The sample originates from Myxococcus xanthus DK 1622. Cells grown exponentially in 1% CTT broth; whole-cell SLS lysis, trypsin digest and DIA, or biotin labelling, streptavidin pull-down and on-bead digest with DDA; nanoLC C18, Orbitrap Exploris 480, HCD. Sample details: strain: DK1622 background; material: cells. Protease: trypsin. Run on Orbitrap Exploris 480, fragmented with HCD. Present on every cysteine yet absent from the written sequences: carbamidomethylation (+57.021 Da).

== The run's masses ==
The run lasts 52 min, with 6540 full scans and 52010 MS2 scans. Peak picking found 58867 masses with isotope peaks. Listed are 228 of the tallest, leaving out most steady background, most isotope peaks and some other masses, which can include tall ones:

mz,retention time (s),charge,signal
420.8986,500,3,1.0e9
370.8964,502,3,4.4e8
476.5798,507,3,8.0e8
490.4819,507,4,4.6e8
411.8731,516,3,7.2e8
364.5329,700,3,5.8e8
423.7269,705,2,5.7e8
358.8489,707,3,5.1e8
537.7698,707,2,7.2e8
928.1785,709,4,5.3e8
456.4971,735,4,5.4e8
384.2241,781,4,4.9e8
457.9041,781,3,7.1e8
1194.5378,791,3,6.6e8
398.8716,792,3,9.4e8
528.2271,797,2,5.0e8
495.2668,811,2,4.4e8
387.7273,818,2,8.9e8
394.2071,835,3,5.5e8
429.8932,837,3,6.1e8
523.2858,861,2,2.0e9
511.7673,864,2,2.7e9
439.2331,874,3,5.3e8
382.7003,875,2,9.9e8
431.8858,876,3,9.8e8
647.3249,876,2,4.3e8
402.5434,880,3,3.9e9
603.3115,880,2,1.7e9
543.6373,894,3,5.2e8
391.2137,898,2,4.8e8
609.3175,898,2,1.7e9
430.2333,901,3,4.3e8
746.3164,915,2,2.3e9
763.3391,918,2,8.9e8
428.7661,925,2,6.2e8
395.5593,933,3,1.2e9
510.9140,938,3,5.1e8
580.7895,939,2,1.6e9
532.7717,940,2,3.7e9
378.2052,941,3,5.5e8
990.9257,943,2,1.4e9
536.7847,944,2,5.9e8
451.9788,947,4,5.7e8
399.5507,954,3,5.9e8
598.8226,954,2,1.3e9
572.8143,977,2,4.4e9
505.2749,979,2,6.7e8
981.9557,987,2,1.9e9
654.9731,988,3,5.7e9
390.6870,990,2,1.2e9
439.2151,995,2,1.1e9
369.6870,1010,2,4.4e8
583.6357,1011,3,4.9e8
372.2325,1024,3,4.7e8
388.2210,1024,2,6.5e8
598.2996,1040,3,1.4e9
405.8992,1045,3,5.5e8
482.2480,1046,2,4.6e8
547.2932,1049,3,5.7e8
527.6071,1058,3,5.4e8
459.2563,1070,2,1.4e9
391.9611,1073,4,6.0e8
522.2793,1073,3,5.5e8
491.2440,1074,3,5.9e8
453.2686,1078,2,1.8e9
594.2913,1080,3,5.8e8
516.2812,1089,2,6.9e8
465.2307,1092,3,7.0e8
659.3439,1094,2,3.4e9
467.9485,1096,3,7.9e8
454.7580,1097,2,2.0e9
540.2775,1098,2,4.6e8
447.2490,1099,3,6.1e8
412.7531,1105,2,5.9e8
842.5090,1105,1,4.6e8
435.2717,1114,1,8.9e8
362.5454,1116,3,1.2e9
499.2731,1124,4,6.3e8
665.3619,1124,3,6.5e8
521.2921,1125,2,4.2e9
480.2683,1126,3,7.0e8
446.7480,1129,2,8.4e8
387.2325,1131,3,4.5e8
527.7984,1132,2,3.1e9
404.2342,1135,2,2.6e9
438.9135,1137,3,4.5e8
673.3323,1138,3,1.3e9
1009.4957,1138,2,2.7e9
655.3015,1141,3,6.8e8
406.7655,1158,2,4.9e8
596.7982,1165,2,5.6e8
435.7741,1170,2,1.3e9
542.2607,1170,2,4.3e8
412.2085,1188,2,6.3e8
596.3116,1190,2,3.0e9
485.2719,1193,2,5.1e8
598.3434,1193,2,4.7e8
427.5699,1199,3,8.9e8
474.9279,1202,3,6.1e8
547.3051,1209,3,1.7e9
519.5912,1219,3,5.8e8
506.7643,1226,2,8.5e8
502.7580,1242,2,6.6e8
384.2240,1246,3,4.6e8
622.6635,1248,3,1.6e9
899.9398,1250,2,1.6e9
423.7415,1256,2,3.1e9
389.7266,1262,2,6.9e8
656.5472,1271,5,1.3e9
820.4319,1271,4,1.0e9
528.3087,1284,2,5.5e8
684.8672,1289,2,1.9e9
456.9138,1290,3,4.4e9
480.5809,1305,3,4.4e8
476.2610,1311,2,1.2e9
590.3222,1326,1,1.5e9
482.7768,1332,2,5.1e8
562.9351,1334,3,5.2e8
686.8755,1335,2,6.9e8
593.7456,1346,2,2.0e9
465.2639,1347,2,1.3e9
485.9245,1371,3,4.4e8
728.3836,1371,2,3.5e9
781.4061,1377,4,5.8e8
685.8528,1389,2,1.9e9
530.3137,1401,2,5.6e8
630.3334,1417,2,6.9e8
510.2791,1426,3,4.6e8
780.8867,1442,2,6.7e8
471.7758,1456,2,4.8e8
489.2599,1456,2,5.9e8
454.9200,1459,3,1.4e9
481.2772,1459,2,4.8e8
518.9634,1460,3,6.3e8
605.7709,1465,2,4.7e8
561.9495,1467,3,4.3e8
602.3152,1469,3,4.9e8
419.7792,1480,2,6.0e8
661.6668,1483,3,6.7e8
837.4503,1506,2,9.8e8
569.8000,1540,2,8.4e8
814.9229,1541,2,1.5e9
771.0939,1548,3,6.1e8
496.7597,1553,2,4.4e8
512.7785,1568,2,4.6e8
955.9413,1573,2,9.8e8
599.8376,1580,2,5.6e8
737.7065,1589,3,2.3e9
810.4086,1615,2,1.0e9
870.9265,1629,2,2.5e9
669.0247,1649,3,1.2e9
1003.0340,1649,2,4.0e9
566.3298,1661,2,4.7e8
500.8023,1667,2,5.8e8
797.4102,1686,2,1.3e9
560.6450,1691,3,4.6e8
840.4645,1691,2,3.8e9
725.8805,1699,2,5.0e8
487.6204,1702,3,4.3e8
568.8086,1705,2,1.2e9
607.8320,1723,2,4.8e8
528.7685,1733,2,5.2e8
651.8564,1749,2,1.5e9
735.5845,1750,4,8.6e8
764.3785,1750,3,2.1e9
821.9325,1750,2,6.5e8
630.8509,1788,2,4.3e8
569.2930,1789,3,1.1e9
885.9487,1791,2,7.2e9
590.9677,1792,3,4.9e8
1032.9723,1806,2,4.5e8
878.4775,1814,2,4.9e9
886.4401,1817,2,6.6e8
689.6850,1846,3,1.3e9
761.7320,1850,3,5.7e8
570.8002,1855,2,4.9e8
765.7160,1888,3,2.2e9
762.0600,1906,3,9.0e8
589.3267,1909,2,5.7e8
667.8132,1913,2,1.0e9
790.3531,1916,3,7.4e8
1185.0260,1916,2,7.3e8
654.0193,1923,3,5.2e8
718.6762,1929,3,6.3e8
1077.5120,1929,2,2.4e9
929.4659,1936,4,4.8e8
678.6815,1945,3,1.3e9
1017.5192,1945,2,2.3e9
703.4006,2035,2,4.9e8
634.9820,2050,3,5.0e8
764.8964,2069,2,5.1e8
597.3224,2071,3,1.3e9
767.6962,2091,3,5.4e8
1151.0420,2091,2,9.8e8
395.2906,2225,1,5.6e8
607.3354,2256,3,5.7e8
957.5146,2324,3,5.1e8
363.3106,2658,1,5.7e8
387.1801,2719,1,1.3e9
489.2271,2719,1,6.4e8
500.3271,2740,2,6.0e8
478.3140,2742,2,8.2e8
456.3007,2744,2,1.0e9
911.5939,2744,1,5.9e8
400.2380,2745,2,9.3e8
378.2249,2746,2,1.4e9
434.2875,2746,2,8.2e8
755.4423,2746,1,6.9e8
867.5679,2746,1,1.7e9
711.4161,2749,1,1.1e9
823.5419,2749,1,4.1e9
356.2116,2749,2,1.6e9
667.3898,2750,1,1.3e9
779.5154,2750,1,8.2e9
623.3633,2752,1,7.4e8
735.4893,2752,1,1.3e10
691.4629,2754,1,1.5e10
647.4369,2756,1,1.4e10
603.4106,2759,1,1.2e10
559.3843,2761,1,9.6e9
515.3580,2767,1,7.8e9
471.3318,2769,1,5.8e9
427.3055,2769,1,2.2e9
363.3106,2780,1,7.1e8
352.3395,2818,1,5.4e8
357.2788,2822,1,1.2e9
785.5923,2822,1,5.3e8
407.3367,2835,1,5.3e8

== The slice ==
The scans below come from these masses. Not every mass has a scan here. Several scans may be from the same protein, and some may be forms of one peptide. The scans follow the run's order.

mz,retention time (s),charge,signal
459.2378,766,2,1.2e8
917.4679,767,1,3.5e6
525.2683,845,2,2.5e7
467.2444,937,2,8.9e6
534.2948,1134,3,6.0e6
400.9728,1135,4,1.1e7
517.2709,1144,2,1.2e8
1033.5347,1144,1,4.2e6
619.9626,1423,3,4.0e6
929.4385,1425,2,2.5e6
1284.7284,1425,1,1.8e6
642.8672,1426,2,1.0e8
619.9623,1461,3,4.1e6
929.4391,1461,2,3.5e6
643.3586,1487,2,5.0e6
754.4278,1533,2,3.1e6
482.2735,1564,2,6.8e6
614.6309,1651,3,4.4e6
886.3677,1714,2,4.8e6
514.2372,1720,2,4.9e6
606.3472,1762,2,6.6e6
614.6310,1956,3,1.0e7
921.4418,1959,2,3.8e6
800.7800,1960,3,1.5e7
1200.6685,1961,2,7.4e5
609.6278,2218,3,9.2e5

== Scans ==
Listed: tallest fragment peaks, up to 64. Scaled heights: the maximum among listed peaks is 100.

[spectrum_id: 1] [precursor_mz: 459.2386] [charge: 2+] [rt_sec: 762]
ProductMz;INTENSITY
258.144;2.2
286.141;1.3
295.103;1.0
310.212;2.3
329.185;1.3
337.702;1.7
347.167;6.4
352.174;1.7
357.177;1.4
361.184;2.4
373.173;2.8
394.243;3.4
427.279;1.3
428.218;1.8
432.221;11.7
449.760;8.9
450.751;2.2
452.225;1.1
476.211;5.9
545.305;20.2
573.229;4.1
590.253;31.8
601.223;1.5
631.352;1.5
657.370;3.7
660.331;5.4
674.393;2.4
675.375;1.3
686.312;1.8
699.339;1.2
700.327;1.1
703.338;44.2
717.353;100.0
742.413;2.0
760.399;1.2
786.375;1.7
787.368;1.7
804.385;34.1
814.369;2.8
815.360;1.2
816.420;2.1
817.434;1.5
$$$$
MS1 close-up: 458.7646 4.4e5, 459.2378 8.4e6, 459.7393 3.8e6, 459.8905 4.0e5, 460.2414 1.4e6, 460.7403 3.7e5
Annotated peaks:
- 361.184: y3 +EGR
- 432.221: y4 +A
- 545.305: y5 +I
- 660.331: y6 +D
- 717.353: y7 +G
- 816.420: y8 +V
- 258.144: b3 +TVG
- 373.173: b4 +D
- 699.339: y7-H2O
- 700.327: y7-NH3
- 286.141: int GDI
- 357.177: int GDIA
ID: TVGDIAEGR
Confidence: confident
Other candidates: nothing close
Protein: Uncharacterized protein (MXAN_4835, Q1D2X7)

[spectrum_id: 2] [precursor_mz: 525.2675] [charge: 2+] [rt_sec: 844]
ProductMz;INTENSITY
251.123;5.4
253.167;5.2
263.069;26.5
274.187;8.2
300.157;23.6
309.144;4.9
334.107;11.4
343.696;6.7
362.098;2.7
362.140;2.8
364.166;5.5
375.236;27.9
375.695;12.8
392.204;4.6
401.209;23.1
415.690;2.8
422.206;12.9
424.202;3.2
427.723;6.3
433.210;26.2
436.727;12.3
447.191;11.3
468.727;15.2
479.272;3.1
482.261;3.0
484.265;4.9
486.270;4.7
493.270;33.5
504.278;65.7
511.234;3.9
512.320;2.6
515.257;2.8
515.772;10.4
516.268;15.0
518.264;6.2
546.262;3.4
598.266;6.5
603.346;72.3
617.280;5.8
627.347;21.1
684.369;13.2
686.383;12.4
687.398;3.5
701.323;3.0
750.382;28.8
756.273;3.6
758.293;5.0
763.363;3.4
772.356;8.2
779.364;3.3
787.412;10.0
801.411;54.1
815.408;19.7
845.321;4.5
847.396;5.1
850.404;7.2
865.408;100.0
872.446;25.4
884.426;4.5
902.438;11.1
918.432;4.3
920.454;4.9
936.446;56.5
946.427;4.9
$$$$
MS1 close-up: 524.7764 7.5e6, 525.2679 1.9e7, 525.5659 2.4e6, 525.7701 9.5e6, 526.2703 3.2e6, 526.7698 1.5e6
Annotated peaks:
- 274.187: y2 +VR
- 375.236: y3 +T
- 504.278: y4 +E
- 603.346: y5 +V
- 750.382: y6 +M[+15.9949]
- 375.695: y6²⁺
- 865.408: y7 +D
- 433.210: y7²⁺
- 936.446: y8 +A
- 468.727: y8²⁺
- 300.157: b3 +LAD
- 447.191: b4 +M[+15.9949]
- 546.262: b5 +V
- 486.270: y4-H2O
- 686.383: y6-CH4SO
- 343.696: y6-CH4SO²⁺
- 801.411: y7-CH4SO
- 847.396: y7-H2O
- 401.209: y7-CH4SO²⁺
- 424.202: y7-H2O²⁺
- 872.446: y8-CH4SO
- 918.432: y8-H2O
- 436.727: y8-CH4SO²⁺
- 482.261: b5-CH4SO
- 518.264: a5
- 493.270: prec-CH4SO²⁺
- 516.268: prec-H2O²⁺
- 263.069: int DM[+15.9949]
- 334.107: int ADM[+15.9949]
- 362.140: int DM[+15.9949]V
ID: LADM[+15.9949]VETVR
Confidence: confident
Other candidates: nothing close
Protein: Uncharacterized protein (MXAN_4835, Q1D2X7)
Likely also present: EHHVNLSCSFCGK (3+), giving y3 364.166, y4 511.234, y5 598.266, b5 617.280, y6 758.293

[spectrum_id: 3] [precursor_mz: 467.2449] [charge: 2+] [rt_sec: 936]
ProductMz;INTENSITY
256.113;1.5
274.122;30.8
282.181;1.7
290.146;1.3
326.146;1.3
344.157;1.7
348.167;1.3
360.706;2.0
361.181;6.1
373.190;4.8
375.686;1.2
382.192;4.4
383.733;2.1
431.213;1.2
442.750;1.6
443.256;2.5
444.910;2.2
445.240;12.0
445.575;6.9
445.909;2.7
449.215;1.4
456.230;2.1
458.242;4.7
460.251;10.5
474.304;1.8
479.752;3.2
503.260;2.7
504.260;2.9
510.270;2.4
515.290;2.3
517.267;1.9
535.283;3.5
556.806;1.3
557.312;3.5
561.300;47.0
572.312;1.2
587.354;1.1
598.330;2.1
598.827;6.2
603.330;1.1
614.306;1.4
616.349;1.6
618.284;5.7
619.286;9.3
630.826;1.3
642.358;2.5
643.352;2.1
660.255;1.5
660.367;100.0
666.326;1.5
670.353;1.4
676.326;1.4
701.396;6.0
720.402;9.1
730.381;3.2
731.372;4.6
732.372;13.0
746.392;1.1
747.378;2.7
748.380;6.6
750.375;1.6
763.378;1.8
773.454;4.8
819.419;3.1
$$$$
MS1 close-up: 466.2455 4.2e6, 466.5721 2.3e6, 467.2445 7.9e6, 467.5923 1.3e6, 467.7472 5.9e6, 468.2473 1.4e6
Annotated peaks:
- 361.181: y3 +EGR
- 460.251: y4 +V
- 561.300: y5 +T
- 660.367: y6 +V
- 773.454: y7 +I
- 274.122: b2 +CI
- 373.190: b3 +V
- 344.157: y3-NH3
- 642.358: y6-H2O
- 256.113: b2-H2O
- 456.230: b4-H2O
- 458.242: prec-H2O²⁺
ID: CIVTVEGR
Confidence: confident
Other candidates: nothing close
Protein: TonB protein (MXAN_1449, Q1DCB7)

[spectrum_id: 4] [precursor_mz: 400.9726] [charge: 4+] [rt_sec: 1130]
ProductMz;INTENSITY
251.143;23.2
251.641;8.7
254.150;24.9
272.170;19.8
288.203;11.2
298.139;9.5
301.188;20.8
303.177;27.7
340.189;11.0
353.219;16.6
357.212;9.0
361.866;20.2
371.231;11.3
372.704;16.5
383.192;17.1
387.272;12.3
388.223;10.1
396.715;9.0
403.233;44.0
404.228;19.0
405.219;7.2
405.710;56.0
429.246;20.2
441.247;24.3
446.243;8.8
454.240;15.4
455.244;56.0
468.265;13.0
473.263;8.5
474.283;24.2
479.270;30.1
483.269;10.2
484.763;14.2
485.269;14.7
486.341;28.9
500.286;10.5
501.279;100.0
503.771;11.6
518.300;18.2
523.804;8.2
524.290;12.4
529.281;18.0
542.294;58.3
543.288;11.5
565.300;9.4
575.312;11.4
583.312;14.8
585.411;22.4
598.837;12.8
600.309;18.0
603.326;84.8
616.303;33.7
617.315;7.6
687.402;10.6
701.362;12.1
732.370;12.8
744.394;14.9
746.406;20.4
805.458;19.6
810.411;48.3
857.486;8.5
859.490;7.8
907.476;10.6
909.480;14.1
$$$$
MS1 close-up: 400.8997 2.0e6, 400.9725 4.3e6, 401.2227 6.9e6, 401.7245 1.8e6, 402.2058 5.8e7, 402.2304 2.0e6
Annotated peaks:
- 303.177: y2 +QR
- 404.228: y3 +T
- 501.279: y4 +P
- 251.143: y4²⁺
- 616.303: y5 +D
- 542.294: y9²⁺
- 361.866: y9³⁺
- 598.837: y10²⁺ +L
- 485.269: y12³⁺ +EK
- 405.219: b3 +FEK
- 518.300: b4 +L
- 744.394: b6 +PE
- 372.704: b6²⁺
- 857.486: b7 +L
- 429.246: b7²⁺
- 483.269: y4-H2O
- 484.763: y8-H2O²⁺
- 500.286: b4-H2O
- 396.715: prec-NH3⁴⁺
- 340.189: int LPE
- 353.219: int EKL-H2O
- 357.212: int LKD
- 371.231: int EKL
- 583.312: int PELKD
ID: FEKLPELKDPTQR
Confidence: confident
Other candidates: nothing close
Protein: Cytochrome c family protein (MXAN_6082, Q1CZF6)

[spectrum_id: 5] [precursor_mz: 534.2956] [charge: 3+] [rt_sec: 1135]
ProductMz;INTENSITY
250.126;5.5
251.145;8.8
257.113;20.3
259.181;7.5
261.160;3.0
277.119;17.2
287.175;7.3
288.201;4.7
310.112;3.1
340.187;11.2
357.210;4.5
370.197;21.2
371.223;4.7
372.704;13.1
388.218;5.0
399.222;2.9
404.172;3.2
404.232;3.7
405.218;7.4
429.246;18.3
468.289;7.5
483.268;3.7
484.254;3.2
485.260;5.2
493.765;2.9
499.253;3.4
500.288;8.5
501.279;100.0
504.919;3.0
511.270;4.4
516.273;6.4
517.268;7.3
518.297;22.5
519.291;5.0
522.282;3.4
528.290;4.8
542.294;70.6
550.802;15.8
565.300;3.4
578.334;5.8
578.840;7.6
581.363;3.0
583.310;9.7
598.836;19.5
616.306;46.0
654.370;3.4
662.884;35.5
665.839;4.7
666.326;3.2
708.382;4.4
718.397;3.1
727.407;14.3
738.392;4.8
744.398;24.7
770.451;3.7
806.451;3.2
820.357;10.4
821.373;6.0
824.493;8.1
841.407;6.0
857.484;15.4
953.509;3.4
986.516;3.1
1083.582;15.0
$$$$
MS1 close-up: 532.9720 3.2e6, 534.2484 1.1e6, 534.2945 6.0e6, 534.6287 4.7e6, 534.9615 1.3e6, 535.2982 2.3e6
The same neutral mass as scan 4, in a different charge state and at about the same time. Shared peaks include scan 4's b7, b7²⁺, y3, y4, y4²⁺, y5, y9²⁺ and y10²⁺.
Annotated peaks:
- 404.232: y3 +TQR
- 501.279: y4 +P
- 251.145: y4²⁺
- 616.306: y5 +D
- 986.516: y8 +ELK
- 493.765: y8²⁺
- 1083.582: y9 +P
- 542.294: y9²⁺
- 598.836: y10²⁺ +L
- 662.884: y11²⁺ +K
- 727.407: y12²⁺ +E
- 277.119: b2 +FE
- 405.218: b3 +K
- 518.297: b4 +L
- 744.398: b6 +PE
- 372.704: b6²⁺
- 857.484: b7 +L
- 429.246: b7²⁺
- 550.802: b9²⁺ +KD
- 483.268: y4-H2O
- 484.254: y4-NH3
- 485.260: y8-NH3²⁺
- 654.370: y11-NH3²⁺
- 718.397: y12-H2O²⁺
- 500.288: b4-H2O
- 528.290: prec-H2O³⁺
- 340.187: int LPE
- 583.310: int PELKD
ID: FEKLPELKDPTQR
Confidence: confident
Other candidates: nothing close
Protein: Cytochrome c family protein (MXAN_6082, Q1CZF6)

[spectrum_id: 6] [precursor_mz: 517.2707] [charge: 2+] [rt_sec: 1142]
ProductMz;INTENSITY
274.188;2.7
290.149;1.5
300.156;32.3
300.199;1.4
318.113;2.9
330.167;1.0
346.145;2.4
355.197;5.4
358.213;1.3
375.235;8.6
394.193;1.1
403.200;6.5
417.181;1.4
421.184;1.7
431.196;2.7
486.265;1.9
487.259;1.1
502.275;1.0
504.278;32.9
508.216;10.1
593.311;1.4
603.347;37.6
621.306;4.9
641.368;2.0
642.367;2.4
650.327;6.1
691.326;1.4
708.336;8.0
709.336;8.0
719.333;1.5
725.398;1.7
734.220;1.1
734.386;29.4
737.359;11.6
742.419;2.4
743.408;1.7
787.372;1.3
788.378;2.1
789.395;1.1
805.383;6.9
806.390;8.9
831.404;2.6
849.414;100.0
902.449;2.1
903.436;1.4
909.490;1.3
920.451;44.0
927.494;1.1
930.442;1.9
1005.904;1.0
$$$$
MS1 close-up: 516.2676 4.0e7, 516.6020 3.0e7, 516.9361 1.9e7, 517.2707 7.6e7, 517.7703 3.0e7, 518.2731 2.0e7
Compared with scan 2, the neutral mass is about 15.99 Da lighter. Shared peaks include scan 2's b3, y2, y3, y4 and y5. Moved by the same mass: scan 2's b4 to 431.196, y6 to 734.386, y7 to 849.414, y8 to 920.451.
Annotated peaks:
- 274.188: y2 +VR
- 375.235: y3 +T
- 504.278: y4 +E
- 603.347: y5 +V
- 734.386: y6 +M
- 849.414: y7 +D
- 920.451: y8 +A
- 300.156: b3 +LAD
- 431.196: b4 +M
- 358.213: y3-NH3
- 486.265: y4-H2O
- 831.404: y7-H2O
- 902.449: y8-H2O
- 403.200: a4
- 318.113: int ADM
- 330.167: int VET
- 346.145: int DMV
- 417.181: int ADMV
ID: LADMVETVR
Confidence: confident
Other candidates: nothing close
Protein: Uncharacterized protein (MXAN_4835, Q1D2X7)

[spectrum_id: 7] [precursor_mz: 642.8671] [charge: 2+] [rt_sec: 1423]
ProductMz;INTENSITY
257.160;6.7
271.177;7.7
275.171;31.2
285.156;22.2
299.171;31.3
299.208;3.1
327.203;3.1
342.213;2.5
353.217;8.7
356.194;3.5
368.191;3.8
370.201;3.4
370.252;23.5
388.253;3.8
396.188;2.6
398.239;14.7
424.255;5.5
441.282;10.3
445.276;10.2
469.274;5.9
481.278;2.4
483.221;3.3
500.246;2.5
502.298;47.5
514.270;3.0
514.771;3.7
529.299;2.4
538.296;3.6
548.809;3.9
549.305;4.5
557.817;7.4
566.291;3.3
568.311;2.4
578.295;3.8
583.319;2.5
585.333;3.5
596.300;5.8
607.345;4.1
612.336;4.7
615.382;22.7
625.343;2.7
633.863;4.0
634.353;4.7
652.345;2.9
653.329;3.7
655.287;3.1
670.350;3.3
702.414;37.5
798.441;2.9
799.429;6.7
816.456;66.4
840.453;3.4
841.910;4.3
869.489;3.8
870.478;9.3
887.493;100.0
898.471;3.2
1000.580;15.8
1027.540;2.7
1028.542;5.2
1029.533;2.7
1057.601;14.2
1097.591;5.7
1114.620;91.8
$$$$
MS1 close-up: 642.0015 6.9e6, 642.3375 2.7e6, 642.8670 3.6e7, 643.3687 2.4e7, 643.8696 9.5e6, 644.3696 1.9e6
Annotated peaks:
- 275.171: y3 +AGK
- 388.253: y4 +I
- 445.276: y5 +G
- 502.298: y6 +G
- 615.382: y7 +I
- 702.414: y8 +S
- 816.456: y9 +N
- 887.493: y10 +A
- 1000.580: y11 +L
- 1057.601: y12 +G
- 529.299: y12²⁺
- 1114.620: y13 +G
- 557.817: y13²⁺
- 607.345: y14²⁺ +V
- 285.156: b4
- 398.239: b5 +L
- 469.274: b6 +A
- 583.319: b7 +N
- 670.350: b8 +S
- 840.453: b10 +IG
- 257.160: y3-H2O
- 798.441: y9-H2O
- 799.429: y9-NH3
- 869.489: y10-H2O
- 1097.591: y13-NH3
- 548.809: y13-H2O²⁺
- 549.305: y13-NH3²⁺
- 566.291: b7-NH3
- 652.345: b8-H2O
- 653.329: b8-NH3
- 441.282: a6
- 633.863: prec-H2O²⁺
- 634.353: prec-NH3²⁺
- 299.171: int LAN
- 327.203: int VGGL
- 356.194: int GLAN
ID: AVGGLANSIGGIAGK
Confidence: confident
Other candidates: nothing close
Protein: Uncharacterized protein (MXAN_4835, Q1D2X7)

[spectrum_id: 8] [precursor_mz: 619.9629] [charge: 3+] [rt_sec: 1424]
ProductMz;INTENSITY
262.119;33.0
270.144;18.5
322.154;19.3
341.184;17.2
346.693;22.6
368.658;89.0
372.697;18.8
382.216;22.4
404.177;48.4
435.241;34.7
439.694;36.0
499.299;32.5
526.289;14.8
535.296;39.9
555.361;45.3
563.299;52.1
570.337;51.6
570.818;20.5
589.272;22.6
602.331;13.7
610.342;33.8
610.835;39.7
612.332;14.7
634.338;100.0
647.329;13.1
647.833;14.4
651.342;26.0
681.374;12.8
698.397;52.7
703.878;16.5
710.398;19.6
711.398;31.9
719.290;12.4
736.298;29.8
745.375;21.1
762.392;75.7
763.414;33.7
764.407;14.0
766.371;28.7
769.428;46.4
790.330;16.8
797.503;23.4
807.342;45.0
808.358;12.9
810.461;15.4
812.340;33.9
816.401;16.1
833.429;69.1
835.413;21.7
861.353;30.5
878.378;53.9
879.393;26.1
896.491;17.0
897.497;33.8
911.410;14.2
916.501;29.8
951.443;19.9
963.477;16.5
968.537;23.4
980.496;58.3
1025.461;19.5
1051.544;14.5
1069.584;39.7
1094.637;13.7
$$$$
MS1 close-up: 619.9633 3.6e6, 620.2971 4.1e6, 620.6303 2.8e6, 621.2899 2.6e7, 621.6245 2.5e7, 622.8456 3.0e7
Annotated peaks:
- 322.154: y2 +M[+15.9949]R
- 435.241: y3 +L
- 563.299: y4 +Q
- 634.338: y5 +A
- 762.392: y6 +Q
- 833.429: y7 +A
- 980.496: y8 +F
- 1051.544: y9 +A
- 262.119: b2 +FN
- 589.272: b5 +AQQ
- 736.298: b6 +M[+15.9949]
- 807.342: b7 +A
- 878.378: b8 +A
- 1025.461: b9 +F
- 499.299: y4-CH4SO
- 570.337: y5-CH4SO
- 698.397: y6-CH4SO
- 745.375: y6-NH3
- 769.428: y7-CH4SO
- 816.401: y7-NH3
- 916.501: y8-CH4SO
- 963.477: y8-NH3
- 719.290: b6-NH3
- 790.330: b7-NH3
- 861.353: b8-NH3
ID: FNAQQM[+15.9949]AAFAQAQLM[+15.9949]R
Confidence: confident
Other candidates: nothing close
Protein: Uncharacterized protein (MXAN_4835, Q1D2X7)

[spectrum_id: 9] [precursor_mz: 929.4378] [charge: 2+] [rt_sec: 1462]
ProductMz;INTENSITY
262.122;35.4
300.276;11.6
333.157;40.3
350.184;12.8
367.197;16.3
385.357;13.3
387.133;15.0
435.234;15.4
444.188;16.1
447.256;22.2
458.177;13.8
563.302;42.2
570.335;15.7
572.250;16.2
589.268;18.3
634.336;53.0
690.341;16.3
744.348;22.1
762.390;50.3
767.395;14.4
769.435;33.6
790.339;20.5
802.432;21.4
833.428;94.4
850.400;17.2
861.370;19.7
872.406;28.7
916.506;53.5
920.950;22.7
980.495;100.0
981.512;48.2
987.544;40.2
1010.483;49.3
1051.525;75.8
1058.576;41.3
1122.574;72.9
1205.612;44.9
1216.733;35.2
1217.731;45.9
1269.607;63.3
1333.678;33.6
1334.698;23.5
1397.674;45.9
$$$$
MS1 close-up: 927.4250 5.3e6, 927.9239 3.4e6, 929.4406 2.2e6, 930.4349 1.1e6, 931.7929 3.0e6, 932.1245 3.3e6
Same neutral mass as scan 8, in a different charge state. Shared peaks include that scan's b5, y3, y4, y5, y6, y7, y8 and y9.
Annotated peaks:
- 435.234: y3 +LM[+15.9949]R
- 563.302: y4 +Q
- 634.336: y5 +A
- 762.390: y6 +Q
- 833.428: y7 +A
- 980.495: y8 +F
- 1051.525: y9 +A
- 1122.574: y10 +A
- 1269.607: y11 +M[+15.9949]
- 1397.674: y12 +Q
- 262.122: b2 +FN
- 333.157: b3 +A
- 589.268: b5 +QQ
- 570.335: y5-CH4SO
- 769.435: y7-CH4SO
- 916.506: y8-CH4SO
- 1058.576: y10-CH4SO
- 1205.612: y11-CH4SO
- 444.188: b4-NH3
- 572.250: b5-NH3
- 861.370: b8-NH3
ID: FNAQQM[+15.9949]AAFAQAQLM[+15.9949]R
Confidence: confident
Other candidates: nothing close
Protein: Uncharacterized protein (MXAN_4835, Q1D2X7)

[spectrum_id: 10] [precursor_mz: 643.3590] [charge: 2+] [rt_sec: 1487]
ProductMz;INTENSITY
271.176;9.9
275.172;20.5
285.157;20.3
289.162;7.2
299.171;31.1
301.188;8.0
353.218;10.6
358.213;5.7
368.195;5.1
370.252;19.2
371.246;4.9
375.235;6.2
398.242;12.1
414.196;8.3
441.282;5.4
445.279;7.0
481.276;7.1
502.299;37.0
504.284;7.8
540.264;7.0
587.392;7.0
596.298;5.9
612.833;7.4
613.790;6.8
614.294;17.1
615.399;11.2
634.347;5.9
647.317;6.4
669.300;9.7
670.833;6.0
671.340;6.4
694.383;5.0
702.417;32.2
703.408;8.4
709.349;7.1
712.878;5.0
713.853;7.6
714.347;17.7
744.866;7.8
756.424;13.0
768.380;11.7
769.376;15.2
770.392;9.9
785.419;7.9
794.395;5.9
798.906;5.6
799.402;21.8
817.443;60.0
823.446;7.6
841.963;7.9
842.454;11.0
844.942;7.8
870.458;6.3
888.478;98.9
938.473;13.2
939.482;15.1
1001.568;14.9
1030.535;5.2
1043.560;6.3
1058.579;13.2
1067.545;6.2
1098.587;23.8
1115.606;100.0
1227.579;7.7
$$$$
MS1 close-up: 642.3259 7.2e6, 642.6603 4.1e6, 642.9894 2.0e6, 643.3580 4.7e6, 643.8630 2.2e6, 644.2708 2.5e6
Compared with scan 7, this peptide measures about 0.98 Da heavier. The peaks in common include scan 7's b4, b5, y3, y5, y6 and y8. Moved by the same mass: that scan's b8 to 671.340, y9 to 817.443, y10 to 888.478, y11 to 1001.568, y12 to 1058.579.
Annotated peaks:
- 275.172: y3 +AGK
- 445.279: y5 +GI
- 502.299: y6 +G
- 702.417: y8 +SI
- 817.443: y9 +N[+0.9840]
- 888.478: y10 +A
- 1001.568: y11 +L
- 1058.579: y12 +G
- 1115.606: y13 +G
- 285.157: b4
- 398.242: b5 +L
- 671.340: b8 +AN[+0.9840]S
- 870.458: y10-H2O
- 1098.587: y13-NH3
- 634.347: prec-H2O²⁺
- 299.171: int GGLA
ID: AVGGLAN[+0.9840]SIGGIAGK
Confidence: confident
Other candidates: nothing close
Protein: Uncharacterized protein (MXAN_4835, Q1D2X7)

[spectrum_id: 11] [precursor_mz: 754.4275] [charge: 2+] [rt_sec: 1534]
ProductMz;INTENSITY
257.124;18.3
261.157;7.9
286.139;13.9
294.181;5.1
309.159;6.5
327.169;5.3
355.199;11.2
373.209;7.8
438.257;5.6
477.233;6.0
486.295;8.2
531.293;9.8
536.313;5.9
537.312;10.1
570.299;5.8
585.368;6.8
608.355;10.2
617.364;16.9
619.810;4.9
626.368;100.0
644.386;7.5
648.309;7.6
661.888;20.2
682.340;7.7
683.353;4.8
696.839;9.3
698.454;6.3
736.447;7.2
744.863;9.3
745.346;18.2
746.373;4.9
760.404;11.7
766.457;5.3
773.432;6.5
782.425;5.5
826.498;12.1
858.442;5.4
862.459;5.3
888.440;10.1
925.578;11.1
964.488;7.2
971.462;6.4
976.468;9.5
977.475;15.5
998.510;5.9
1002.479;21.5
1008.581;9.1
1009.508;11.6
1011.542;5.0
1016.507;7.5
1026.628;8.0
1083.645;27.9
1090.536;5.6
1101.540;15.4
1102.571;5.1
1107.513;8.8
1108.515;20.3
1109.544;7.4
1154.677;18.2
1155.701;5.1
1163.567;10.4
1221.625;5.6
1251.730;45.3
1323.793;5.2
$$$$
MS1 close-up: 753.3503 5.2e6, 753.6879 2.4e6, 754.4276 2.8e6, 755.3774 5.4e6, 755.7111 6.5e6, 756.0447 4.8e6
Annotated peaks:
- 373.209: y3 +EPK
- 486.295: y4 +I
- 585.368: y5 +V
- 698.454: y6 +L
- 826.498: y7 +Q
- 925.578: y8 +V
- 1026.628: y9 +T
- 1083.645: y10 +G
- 1154.677: y11 +A
- 1251.730: y12 +P
- 626.368: y12²⁺
- 661.888: y13²⁺ +A
- 257.124: b3 +ANA
- 682.340: b8
- 355.199: y3-H2O
- 617.364: y12-H2O²⁺
- 327.169: int PAGT
ID: ANAPAGTVQLVIEPK
Confidence: confident
Other candidates: nothing close
Protein: Ribosomal protein L11 methyltransferase (prmA, Q1DD74)

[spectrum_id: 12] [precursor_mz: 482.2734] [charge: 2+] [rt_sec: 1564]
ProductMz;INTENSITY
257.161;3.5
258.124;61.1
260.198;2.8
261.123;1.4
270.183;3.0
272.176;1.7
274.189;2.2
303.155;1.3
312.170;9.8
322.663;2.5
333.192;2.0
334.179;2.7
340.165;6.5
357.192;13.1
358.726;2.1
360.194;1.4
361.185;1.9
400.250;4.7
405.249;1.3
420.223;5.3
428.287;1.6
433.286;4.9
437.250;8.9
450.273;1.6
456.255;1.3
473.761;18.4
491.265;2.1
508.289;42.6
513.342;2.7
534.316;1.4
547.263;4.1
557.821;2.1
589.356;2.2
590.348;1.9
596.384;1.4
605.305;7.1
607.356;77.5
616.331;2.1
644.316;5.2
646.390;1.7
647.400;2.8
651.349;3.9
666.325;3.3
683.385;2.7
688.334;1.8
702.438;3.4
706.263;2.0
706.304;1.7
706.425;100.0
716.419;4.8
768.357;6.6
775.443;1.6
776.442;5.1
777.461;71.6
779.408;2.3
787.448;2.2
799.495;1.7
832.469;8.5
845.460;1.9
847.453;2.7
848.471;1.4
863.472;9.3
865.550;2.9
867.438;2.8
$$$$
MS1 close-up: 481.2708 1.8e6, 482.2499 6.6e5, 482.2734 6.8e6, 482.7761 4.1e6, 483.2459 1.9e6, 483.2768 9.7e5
Annotated peaks:
- 274.189: y2 +VR
- 437.250: y3 +Y
- 508.289: y4 +A
- 607.356: y5 +V
- 706.425: y6 +V
- 777.461: y7 +A
- 258.124: b2 +WA
- 357.192: b3 +V
- 257.161: y2-NH3
- 420.223: y3-NH3
- 491.265: y4-NH3
- 473.761: prec-NH3²⁺
- 270.183: int AVV
ID: WAVVAYVR
Confidence: confident
Other candidates: nothing close
Protein: Cytochrome c family protein (MXAN_6082, Q1CZF6)
Likely also present: ALKEMDLPWADR (3+), giving y3 361.185, y4 547.263, y5 644.316, b6 688.334

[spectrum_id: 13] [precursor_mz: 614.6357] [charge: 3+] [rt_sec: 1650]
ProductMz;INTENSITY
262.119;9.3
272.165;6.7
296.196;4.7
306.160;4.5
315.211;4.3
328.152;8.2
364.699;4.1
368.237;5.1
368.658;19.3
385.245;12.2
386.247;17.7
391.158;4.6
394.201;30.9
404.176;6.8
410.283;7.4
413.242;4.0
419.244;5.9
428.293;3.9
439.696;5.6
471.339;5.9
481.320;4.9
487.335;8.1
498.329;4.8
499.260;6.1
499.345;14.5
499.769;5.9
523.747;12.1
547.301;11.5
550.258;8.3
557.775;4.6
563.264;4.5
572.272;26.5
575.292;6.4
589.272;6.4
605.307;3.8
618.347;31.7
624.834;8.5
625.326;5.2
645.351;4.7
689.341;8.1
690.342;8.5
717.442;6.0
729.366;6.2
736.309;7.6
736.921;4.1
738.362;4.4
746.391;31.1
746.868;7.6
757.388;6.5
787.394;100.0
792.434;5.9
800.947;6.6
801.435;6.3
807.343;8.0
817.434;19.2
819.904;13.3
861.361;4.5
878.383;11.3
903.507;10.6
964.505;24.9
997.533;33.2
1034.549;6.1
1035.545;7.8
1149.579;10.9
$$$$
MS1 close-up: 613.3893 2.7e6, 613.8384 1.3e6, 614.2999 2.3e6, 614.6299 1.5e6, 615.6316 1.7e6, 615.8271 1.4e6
Relative to scan 9, this peptide measures about 15.98 Da lighter. The peaks in common include that scan's b2 and b5. Moved by the same mass: scan 9's y5 to 618.347, y7 to 817.434, y8 to 964.505, y9 to 1035.545.
Annotated peaks:
- 306.160: y2 +MR
- 419.244: y3 +L
- 547.301: y4 +Q
- 618.347: y5 +A
- 746.391: y6 +Q
- 817.434: y7 +A
- 964.505: y8 +F
- 1035.545: y9 +A
- 262.119: b2 +FN
- 589.272: b5 +AQQ
- 736.309: b6 +M[+15.9949]
- 807.343: b7 +A
- 878.383: b8 +A
- 729.366: y6-NH3
- 861.361: b8-NH3
ID: FNAQQM[+15.9949]AAFAQAQLMR
Confidence: probable
Other candidates: nothing close
Protein: Uncharacterized protein (MXAN_4835, Q1D2X7)

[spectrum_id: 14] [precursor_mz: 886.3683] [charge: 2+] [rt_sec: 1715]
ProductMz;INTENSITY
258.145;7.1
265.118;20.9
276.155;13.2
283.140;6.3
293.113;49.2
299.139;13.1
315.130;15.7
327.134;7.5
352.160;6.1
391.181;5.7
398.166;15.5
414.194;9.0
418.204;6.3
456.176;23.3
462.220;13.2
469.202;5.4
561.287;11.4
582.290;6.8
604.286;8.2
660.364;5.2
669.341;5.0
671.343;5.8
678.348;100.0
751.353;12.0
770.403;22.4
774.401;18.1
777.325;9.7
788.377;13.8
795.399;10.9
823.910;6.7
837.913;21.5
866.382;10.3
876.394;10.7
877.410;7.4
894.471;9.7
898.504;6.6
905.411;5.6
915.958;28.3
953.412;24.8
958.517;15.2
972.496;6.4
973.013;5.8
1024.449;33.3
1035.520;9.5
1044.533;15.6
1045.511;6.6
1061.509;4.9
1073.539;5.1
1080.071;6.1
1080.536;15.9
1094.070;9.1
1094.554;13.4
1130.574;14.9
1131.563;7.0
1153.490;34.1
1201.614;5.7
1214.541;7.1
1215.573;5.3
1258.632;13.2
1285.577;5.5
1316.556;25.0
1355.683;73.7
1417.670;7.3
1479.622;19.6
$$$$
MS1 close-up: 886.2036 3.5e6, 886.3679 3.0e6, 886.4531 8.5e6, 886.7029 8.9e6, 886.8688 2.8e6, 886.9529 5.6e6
Annotated peaks:
- 418.204: y4
- 604.286: y5 +W
- 751.353: y6 +F
- 866.382: y7 +D
- 953.412: y8 +S
- 1024.449: y9 +A
- 1153.490: y10 +E
- 1316.556: y11 +Y
- 1479.622: y12 +Y
- 293.113: b2 +YE
- 456.176: b3 +Y
- 265.118: a2
ID: YEYYEASDFWADGR
Confidence: confident
Other candidates: nothing close
Protein: Cytochrome c family protein (MXAN_6082, Q1CZF6)
Likely also present: GEQVKEVKPGYCAEVVGLSGVPGAGDAINVVADEK (4+), giving y2 276.155, b3 315.130, y3 391.181, y4 462.220, y5 561.287, b7 770.403, y7 774.401, b8 898.504, y9 958.517, y11 1130.574, y12 1201.614, y13 1258.632, y14 1355.683

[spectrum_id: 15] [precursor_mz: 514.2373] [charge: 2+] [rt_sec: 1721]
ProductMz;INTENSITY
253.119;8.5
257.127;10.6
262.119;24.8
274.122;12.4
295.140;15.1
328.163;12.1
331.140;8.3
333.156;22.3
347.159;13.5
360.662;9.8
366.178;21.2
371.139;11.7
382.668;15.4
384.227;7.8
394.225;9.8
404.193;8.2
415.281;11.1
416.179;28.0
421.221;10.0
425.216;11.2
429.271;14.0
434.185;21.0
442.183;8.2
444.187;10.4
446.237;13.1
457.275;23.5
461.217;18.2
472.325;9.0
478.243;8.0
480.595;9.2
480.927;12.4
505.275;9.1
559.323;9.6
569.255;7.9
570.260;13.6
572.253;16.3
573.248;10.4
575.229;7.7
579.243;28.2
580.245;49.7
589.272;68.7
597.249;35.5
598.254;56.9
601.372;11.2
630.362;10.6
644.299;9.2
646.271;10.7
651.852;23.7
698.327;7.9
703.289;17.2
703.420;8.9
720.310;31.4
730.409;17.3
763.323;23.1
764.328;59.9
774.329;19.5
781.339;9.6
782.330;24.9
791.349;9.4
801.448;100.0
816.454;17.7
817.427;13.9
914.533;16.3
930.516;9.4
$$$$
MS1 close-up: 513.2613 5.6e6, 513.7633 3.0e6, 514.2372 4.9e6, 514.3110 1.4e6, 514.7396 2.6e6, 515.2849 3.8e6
Compared with scan 9, the neutral mass is about 830.40 Da lighter. Recurring here: that scan's b2, b3 and b5.
Annotated peaks:
- 262.119: b2 +FN
- 333.156: b3 +A
- 461.217: b4 +Q
- 589.272: b5 +Q
- 720.310: b6 +M
- 791.349: b7 +A
- 444.187: b4-NH3
- 703.289: b6-NH3
- 774.329: b7-NH3
- 274.122: int MAA
- 328.163: int AQQ
ID: FNAQQMAAF
Confidence: confident
Other candidates: nothing close
Protein: Uncharacterized protein (MXAN_4835, Q1D2X7)

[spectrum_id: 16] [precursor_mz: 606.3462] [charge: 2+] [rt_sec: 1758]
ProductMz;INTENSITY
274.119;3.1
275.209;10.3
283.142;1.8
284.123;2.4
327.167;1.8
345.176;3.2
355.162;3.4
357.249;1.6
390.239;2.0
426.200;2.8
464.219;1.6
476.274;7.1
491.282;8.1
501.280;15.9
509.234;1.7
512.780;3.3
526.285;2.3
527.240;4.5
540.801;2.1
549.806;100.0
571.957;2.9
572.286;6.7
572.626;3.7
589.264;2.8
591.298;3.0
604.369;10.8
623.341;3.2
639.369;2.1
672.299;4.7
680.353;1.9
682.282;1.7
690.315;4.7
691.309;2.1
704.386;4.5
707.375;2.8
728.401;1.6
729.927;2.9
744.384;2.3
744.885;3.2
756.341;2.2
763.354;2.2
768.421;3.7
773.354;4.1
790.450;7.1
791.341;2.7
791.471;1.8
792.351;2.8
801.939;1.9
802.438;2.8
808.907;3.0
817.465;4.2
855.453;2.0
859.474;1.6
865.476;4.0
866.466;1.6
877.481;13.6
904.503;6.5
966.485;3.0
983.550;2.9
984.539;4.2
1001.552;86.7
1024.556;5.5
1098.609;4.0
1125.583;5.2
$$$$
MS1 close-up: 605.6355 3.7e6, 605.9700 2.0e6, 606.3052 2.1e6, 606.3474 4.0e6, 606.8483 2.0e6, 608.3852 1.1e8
Annotated peaks:
- 476.274: y4
- 591.298: y5 +D
- 704.386: y6 +L
- 817.465: y7 +L
- 904.503: y8 +S
- 1001.552: y9 +P
- 501.280: y9²⁺
- 1098.609: y10 +P
- 549.806: y10²⁺
- 345.176: y3-H2O
- 983.550: y9-H2O
- 984.539: y9-NH3
- 540.801: y10-H2O²⁺
- 526.285: int PSLLD
- 623.341: int PPSLLD
- 639.369: int PSLLDL
ID: LPPSLLDLESK
Confidence: confident
Other candidates: nothing close
Protein: Cytochrome c family protein (MXAN_6082, Q1CZF6)
Likely also present: TPEGAAYTFSWLTDKK (3+), giving y2 275.209, y4 491.282, y5 604.369, b7 690.315, y6 790.450, y7 877.481

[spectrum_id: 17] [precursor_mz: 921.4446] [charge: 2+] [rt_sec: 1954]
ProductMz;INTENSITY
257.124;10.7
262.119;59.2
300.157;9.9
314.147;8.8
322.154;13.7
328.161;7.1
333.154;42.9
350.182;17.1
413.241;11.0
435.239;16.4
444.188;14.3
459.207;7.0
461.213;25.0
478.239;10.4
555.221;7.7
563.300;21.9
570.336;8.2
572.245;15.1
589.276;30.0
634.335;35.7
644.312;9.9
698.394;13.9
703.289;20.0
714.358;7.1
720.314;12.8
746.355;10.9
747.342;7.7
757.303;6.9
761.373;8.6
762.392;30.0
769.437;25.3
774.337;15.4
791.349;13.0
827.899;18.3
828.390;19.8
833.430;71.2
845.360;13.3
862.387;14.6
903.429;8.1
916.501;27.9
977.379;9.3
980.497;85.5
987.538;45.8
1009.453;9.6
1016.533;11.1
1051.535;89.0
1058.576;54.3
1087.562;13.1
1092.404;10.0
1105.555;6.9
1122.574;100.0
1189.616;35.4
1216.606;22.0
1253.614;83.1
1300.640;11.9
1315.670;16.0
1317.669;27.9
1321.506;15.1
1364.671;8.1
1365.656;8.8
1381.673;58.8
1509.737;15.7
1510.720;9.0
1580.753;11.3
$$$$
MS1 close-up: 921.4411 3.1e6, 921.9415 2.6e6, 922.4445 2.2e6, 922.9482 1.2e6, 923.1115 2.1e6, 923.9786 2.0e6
Relative to scan 9, this peptide measures about 15.99 Da lighter. Recurring here: that scan's y3, y4, y5, y6, y7, y8, y9 and y10. Moved by the same mass: that scan's y11 to 1253.614, y12 to 1381.673.
Annotated peaks:
- 322.154: y2 +M[+15.9949]R
- 435.239: y3 +L
- 563.300: y4 +Q
- 634.335: y5 +A
- 762.392: y6 +Q
- 833.430: y7 +A
- 980.497: y8 +F
- 1051.535: y9 +A
- 1122.574: y10 +A
- 1253.614: y11 +M
- 1381.673: y12 +Q
- 1509.737: y13 +Q
- 262.119: b2 +FN
- 333.154: b3 +A
- 461.213: b4 +Q
- 589.276: b5 +Q
- 720.314: b6 +M
- 791.349: b7 +A
- 862.387: b8 +A
- 1009.453: b9 +F
- 570.336: y5-CH4SO
- 698.394: y6-CH4SO
- 769.437: y7-CH4SO
- 916.501: y8-CH4SO
- 987.538: y9-CH4SO
- 1058.576: y10-CH4SO
- 1105.555: y10-NH3
- 1189.616: y11-CH4SO
- 1317.669: y12-CH4SO
- 444.188: b4-NH3
- 572.245: b5-NH3
- 703.289: b6-NH3
- 845.360: b8-NH3
- 257.124: int QQ
- 314.147: int NAQ
- 328.161: int AQQ
ID: FNAQQMAAFAQAQLM[+15.9949]R
Confidence: confident
Other candidates: nothing close
Protein: Uncharacterized protein (MXAN_4835, Q1D2X7)

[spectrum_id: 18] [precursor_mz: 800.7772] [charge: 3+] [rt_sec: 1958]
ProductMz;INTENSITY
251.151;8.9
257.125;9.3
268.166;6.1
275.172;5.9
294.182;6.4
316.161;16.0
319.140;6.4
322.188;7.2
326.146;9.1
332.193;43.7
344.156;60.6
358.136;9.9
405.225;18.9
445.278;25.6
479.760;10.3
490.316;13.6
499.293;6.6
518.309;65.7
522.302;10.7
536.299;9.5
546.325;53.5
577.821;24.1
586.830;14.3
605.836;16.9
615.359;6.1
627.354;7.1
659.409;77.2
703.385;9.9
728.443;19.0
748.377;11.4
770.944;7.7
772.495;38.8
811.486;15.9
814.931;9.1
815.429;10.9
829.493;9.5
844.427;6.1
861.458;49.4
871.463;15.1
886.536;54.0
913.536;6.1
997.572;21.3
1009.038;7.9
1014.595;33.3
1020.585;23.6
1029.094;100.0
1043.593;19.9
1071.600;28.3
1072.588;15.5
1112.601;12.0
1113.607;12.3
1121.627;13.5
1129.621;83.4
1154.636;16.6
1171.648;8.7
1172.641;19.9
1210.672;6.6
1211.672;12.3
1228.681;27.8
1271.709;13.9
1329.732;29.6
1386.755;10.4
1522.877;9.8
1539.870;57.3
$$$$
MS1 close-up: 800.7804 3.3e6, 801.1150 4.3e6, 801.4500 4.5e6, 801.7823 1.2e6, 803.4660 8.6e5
Annotated peaks:
- 275.172: y2 +QK
- 332.193: y3 +G
- 445.278: y4 +L
- 546.325: y5 +T
- 659.409: y6 +L
- 772.495: y7 +L
- 886.536: y8 +N
- 1014.595: y9 +Q
- 1129.621: y10 +D
- 1228.681: y11 +V
- 1329.732: y12 +T
- 1539.870: y14 +PI
- 1029.094: y19²⁺
- 1121.627: y21²⁺ +GQ
- 344.156: b4
- 748.377: b8
- 861.458: b9 +L
- 479.760: b10²⁺ +P
- 1071.600: b11 +I
- 536.299: b11²⁺
- 1172.641: b12 +T
- 586.830: b12²⁺
- 1271.709: b13 +V
- 1386.755: b14 +D
- 814.931: b16²⁺ +QN
- 871.463: b17²⁺ +L
- 997.572: y9-NH3
- 499.293: y9-NH3²⁺
- 1112.601: y10-NH3
- 1210.672: y11-H2O
- 1211.672: y11-NH3
- 605.836: y11-H2O²⁺
- 1020.585: y19-NH3²⁺
- 326.146: b4-H2O
- 844.427: b9-NH3
- 1154.636: b12-H2O
- 577.821: b12-H2O²⁺
- 627.354: b13-H2O²⁺
- 316.161: a4
- 1043.593: a11
- 251.151: int HL
- 257.125: int AGQ
- 268.166: int PVA
- 322.188: int AHL
- 358.136: int DQN
- 405.225: int PVAH
- 518.309: int PVAHL
- 615.359: int PVAHLP
- 815.429: b16²⁺ iso1
- 1113.607: y10-NH3 iso1
ID: SAGQPVAHLPITVDQNLLTLGQK
Confidence: confident
Other candidates: nothing close
Protein: Cytochrome c family protein (MXAN_6082, Q1CZF6)

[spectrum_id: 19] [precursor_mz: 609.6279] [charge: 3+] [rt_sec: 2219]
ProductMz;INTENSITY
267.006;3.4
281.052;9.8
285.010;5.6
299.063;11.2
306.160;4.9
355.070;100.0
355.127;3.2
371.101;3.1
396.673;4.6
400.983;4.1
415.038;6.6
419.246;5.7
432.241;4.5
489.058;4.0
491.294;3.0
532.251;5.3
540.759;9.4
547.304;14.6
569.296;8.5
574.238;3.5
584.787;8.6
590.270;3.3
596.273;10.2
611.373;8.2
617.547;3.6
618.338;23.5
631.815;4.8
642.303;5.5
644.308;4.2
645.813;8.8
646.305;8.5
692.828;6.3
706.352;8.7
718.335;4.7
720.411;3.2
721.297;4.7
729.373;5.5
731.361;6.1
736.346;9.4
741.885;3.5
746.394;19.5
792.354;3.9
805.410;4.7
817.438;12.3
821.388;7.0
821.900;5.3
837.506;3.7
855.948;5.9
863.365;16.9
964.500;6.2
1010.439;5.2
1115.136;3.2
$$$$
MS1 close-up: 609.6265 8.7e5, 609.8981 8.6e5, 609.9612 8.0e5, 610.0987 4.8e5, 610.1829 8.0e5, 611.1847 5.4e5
Compared with scan 13, this peptide measures about 15.02 Da lighter. The peaks in common include that scan's y2, y3, y4, y5, y6, y7 and y8. Shifted by that mass: scan 13's b6 to 721.297, b8 to 863.365.
Annotated peaks:
- 306.160: y2 +MR
- 419.246: y3 +L
- 547.304: y4 +Q
- 618.338: y5 +A
- 746.394: y6 +Q
- 817.438: y7 +A
- 964.500: y8 +F
- 721.297: b6
- 863.365: b8 +AA
- 1010.439: b9 +F
- 729.373: y6-NH3
ID: FN[+0.9840]AQQMAAFAQAQLMR
Confidence: likely
Other candidates: FNAQQ[+0.9840]MAAFAQAQLMR (unlikely); FNAQ[+0.9840]QMAAFAQAQLMR (unlikely)
Localization is not certain.
Protein: Uncharacterized protein (MXAN_4835, Q1D2X7)

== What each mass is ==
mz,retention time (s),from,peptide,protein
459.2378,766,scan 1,TVGDIAEGR,Uncharacterized protein (Q1D2X7)
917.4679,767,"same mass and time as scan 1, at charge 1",TVGDIAEGR,Uncharacterized protein (Q1D2X7)
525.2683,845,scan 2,LADM[+15.9949]VETVR,Uncharacterized protein (Q1D2X7)
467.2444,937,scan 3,CIVTVEGR,TonB protein (Q1DCB7)
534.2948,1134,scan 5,FEKLPELKDPTQR,Cytochrome c family protein (Q1CZF6)
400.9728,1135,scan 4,FEKLPELKDPTQR,Cytochrome c family protein (Q1CZF6)
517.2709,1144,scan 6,LADMVETVR,Uncharacterized protein (Q1D2X7)
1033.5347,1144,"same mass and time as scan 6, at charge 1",LADMVETVR,Uncharacterized protein (Q1D2X7)
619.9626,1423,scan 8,FNAQQM[+15.9949]AAFAQAQLM[+15.9949]R,Uncharacterized protein (Q1D2X7)
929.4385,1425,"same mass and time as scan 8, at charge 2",FNAQQM[+15.9949]AAFAQAQLM[+15.9949]R,Uncharacterized protein (Q1D2X7)
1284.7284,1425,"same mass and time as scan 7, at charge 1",AVGGLANSIGGIAGK,Uncharacterized protein (Q1D2X7)
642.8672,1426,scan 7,AVGGLANSIGGIAGK,Uncharacterized protein (Q1D2X7)
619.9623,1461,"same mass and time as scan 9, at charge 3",FNAQQM[+15.9949]AAFAQAQLM[+15.9949]R,Uncharacterized protein (Q1D2X7)
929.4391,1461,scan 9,FNAQQM[+15.9949]AAFAQAQLM[+15.9949]R,Uncharacterized protein (Q1D2X7)
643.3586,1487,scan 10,AVGGLAN[+0.9840]SIGGIAGK,Uncharacterized protein (Q1D2X7)
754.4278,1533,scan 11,ANAPAGTVQLVIEPK,prmA
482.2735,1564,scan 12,WAVVAYVR,Cytochrome c family protein (Q1CZF6)
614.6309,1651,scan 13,FNAQQM[+15.9949]AAFAQAQLMR,Uncharacterized protein (Q1D2X7)
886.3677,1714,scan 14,YEYYEASDFWADGR,Cytochrome c family protein (Q1CZF6)
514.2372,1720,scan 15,FNAQQMAAF,Uncharacterized protein (Q1D2X7)
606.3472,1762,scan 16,LPPSLLDLESK,Cytochrome c family protein (Q1CZF6)
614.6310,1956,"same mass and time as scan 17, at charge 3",FNAQQMAAFAQAQLM[+15.9949]R,Uncharacterized protein (Q1D2X7)
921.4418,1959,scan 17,FNAQQMAAFAQAQLM[+15.9949]R,Uncharacterized protein (Q1D2X7)
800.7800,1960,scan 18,SAGQPVAHLPITVDQNLLTLGQK,Cytochrome c family protein (Q1CZF6)
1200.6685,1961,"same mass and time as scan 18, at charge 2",SAGQPVAHLPITVDQNLLTLGQK,Cytochrome c family protein (Q1CZF6)
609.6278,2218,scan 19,FN[+0.9840]AQQMAAFAQAQLMR (site uncertain),Uncharacterized protein (Q1D2X7)

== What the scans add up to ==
- Scans 1, 2, 6, 7, 8, 9, 10, 13, 15, 17 and 19: 5 peptides of Uncharacterized protein (MXAN_4835, Q1D2X7). These scans cover residues 57-71, 149-157 and 162-186 of its 188 residues.
- Scans 4, 5, 12, 14, 16 and 18: 5 peptides of Cytochrome c family protein (MXAN_6082, Q1CZF6). These scans cover residues 32-45, 60-72, 80-102, 130-140 and 169-176 of its 197 residues.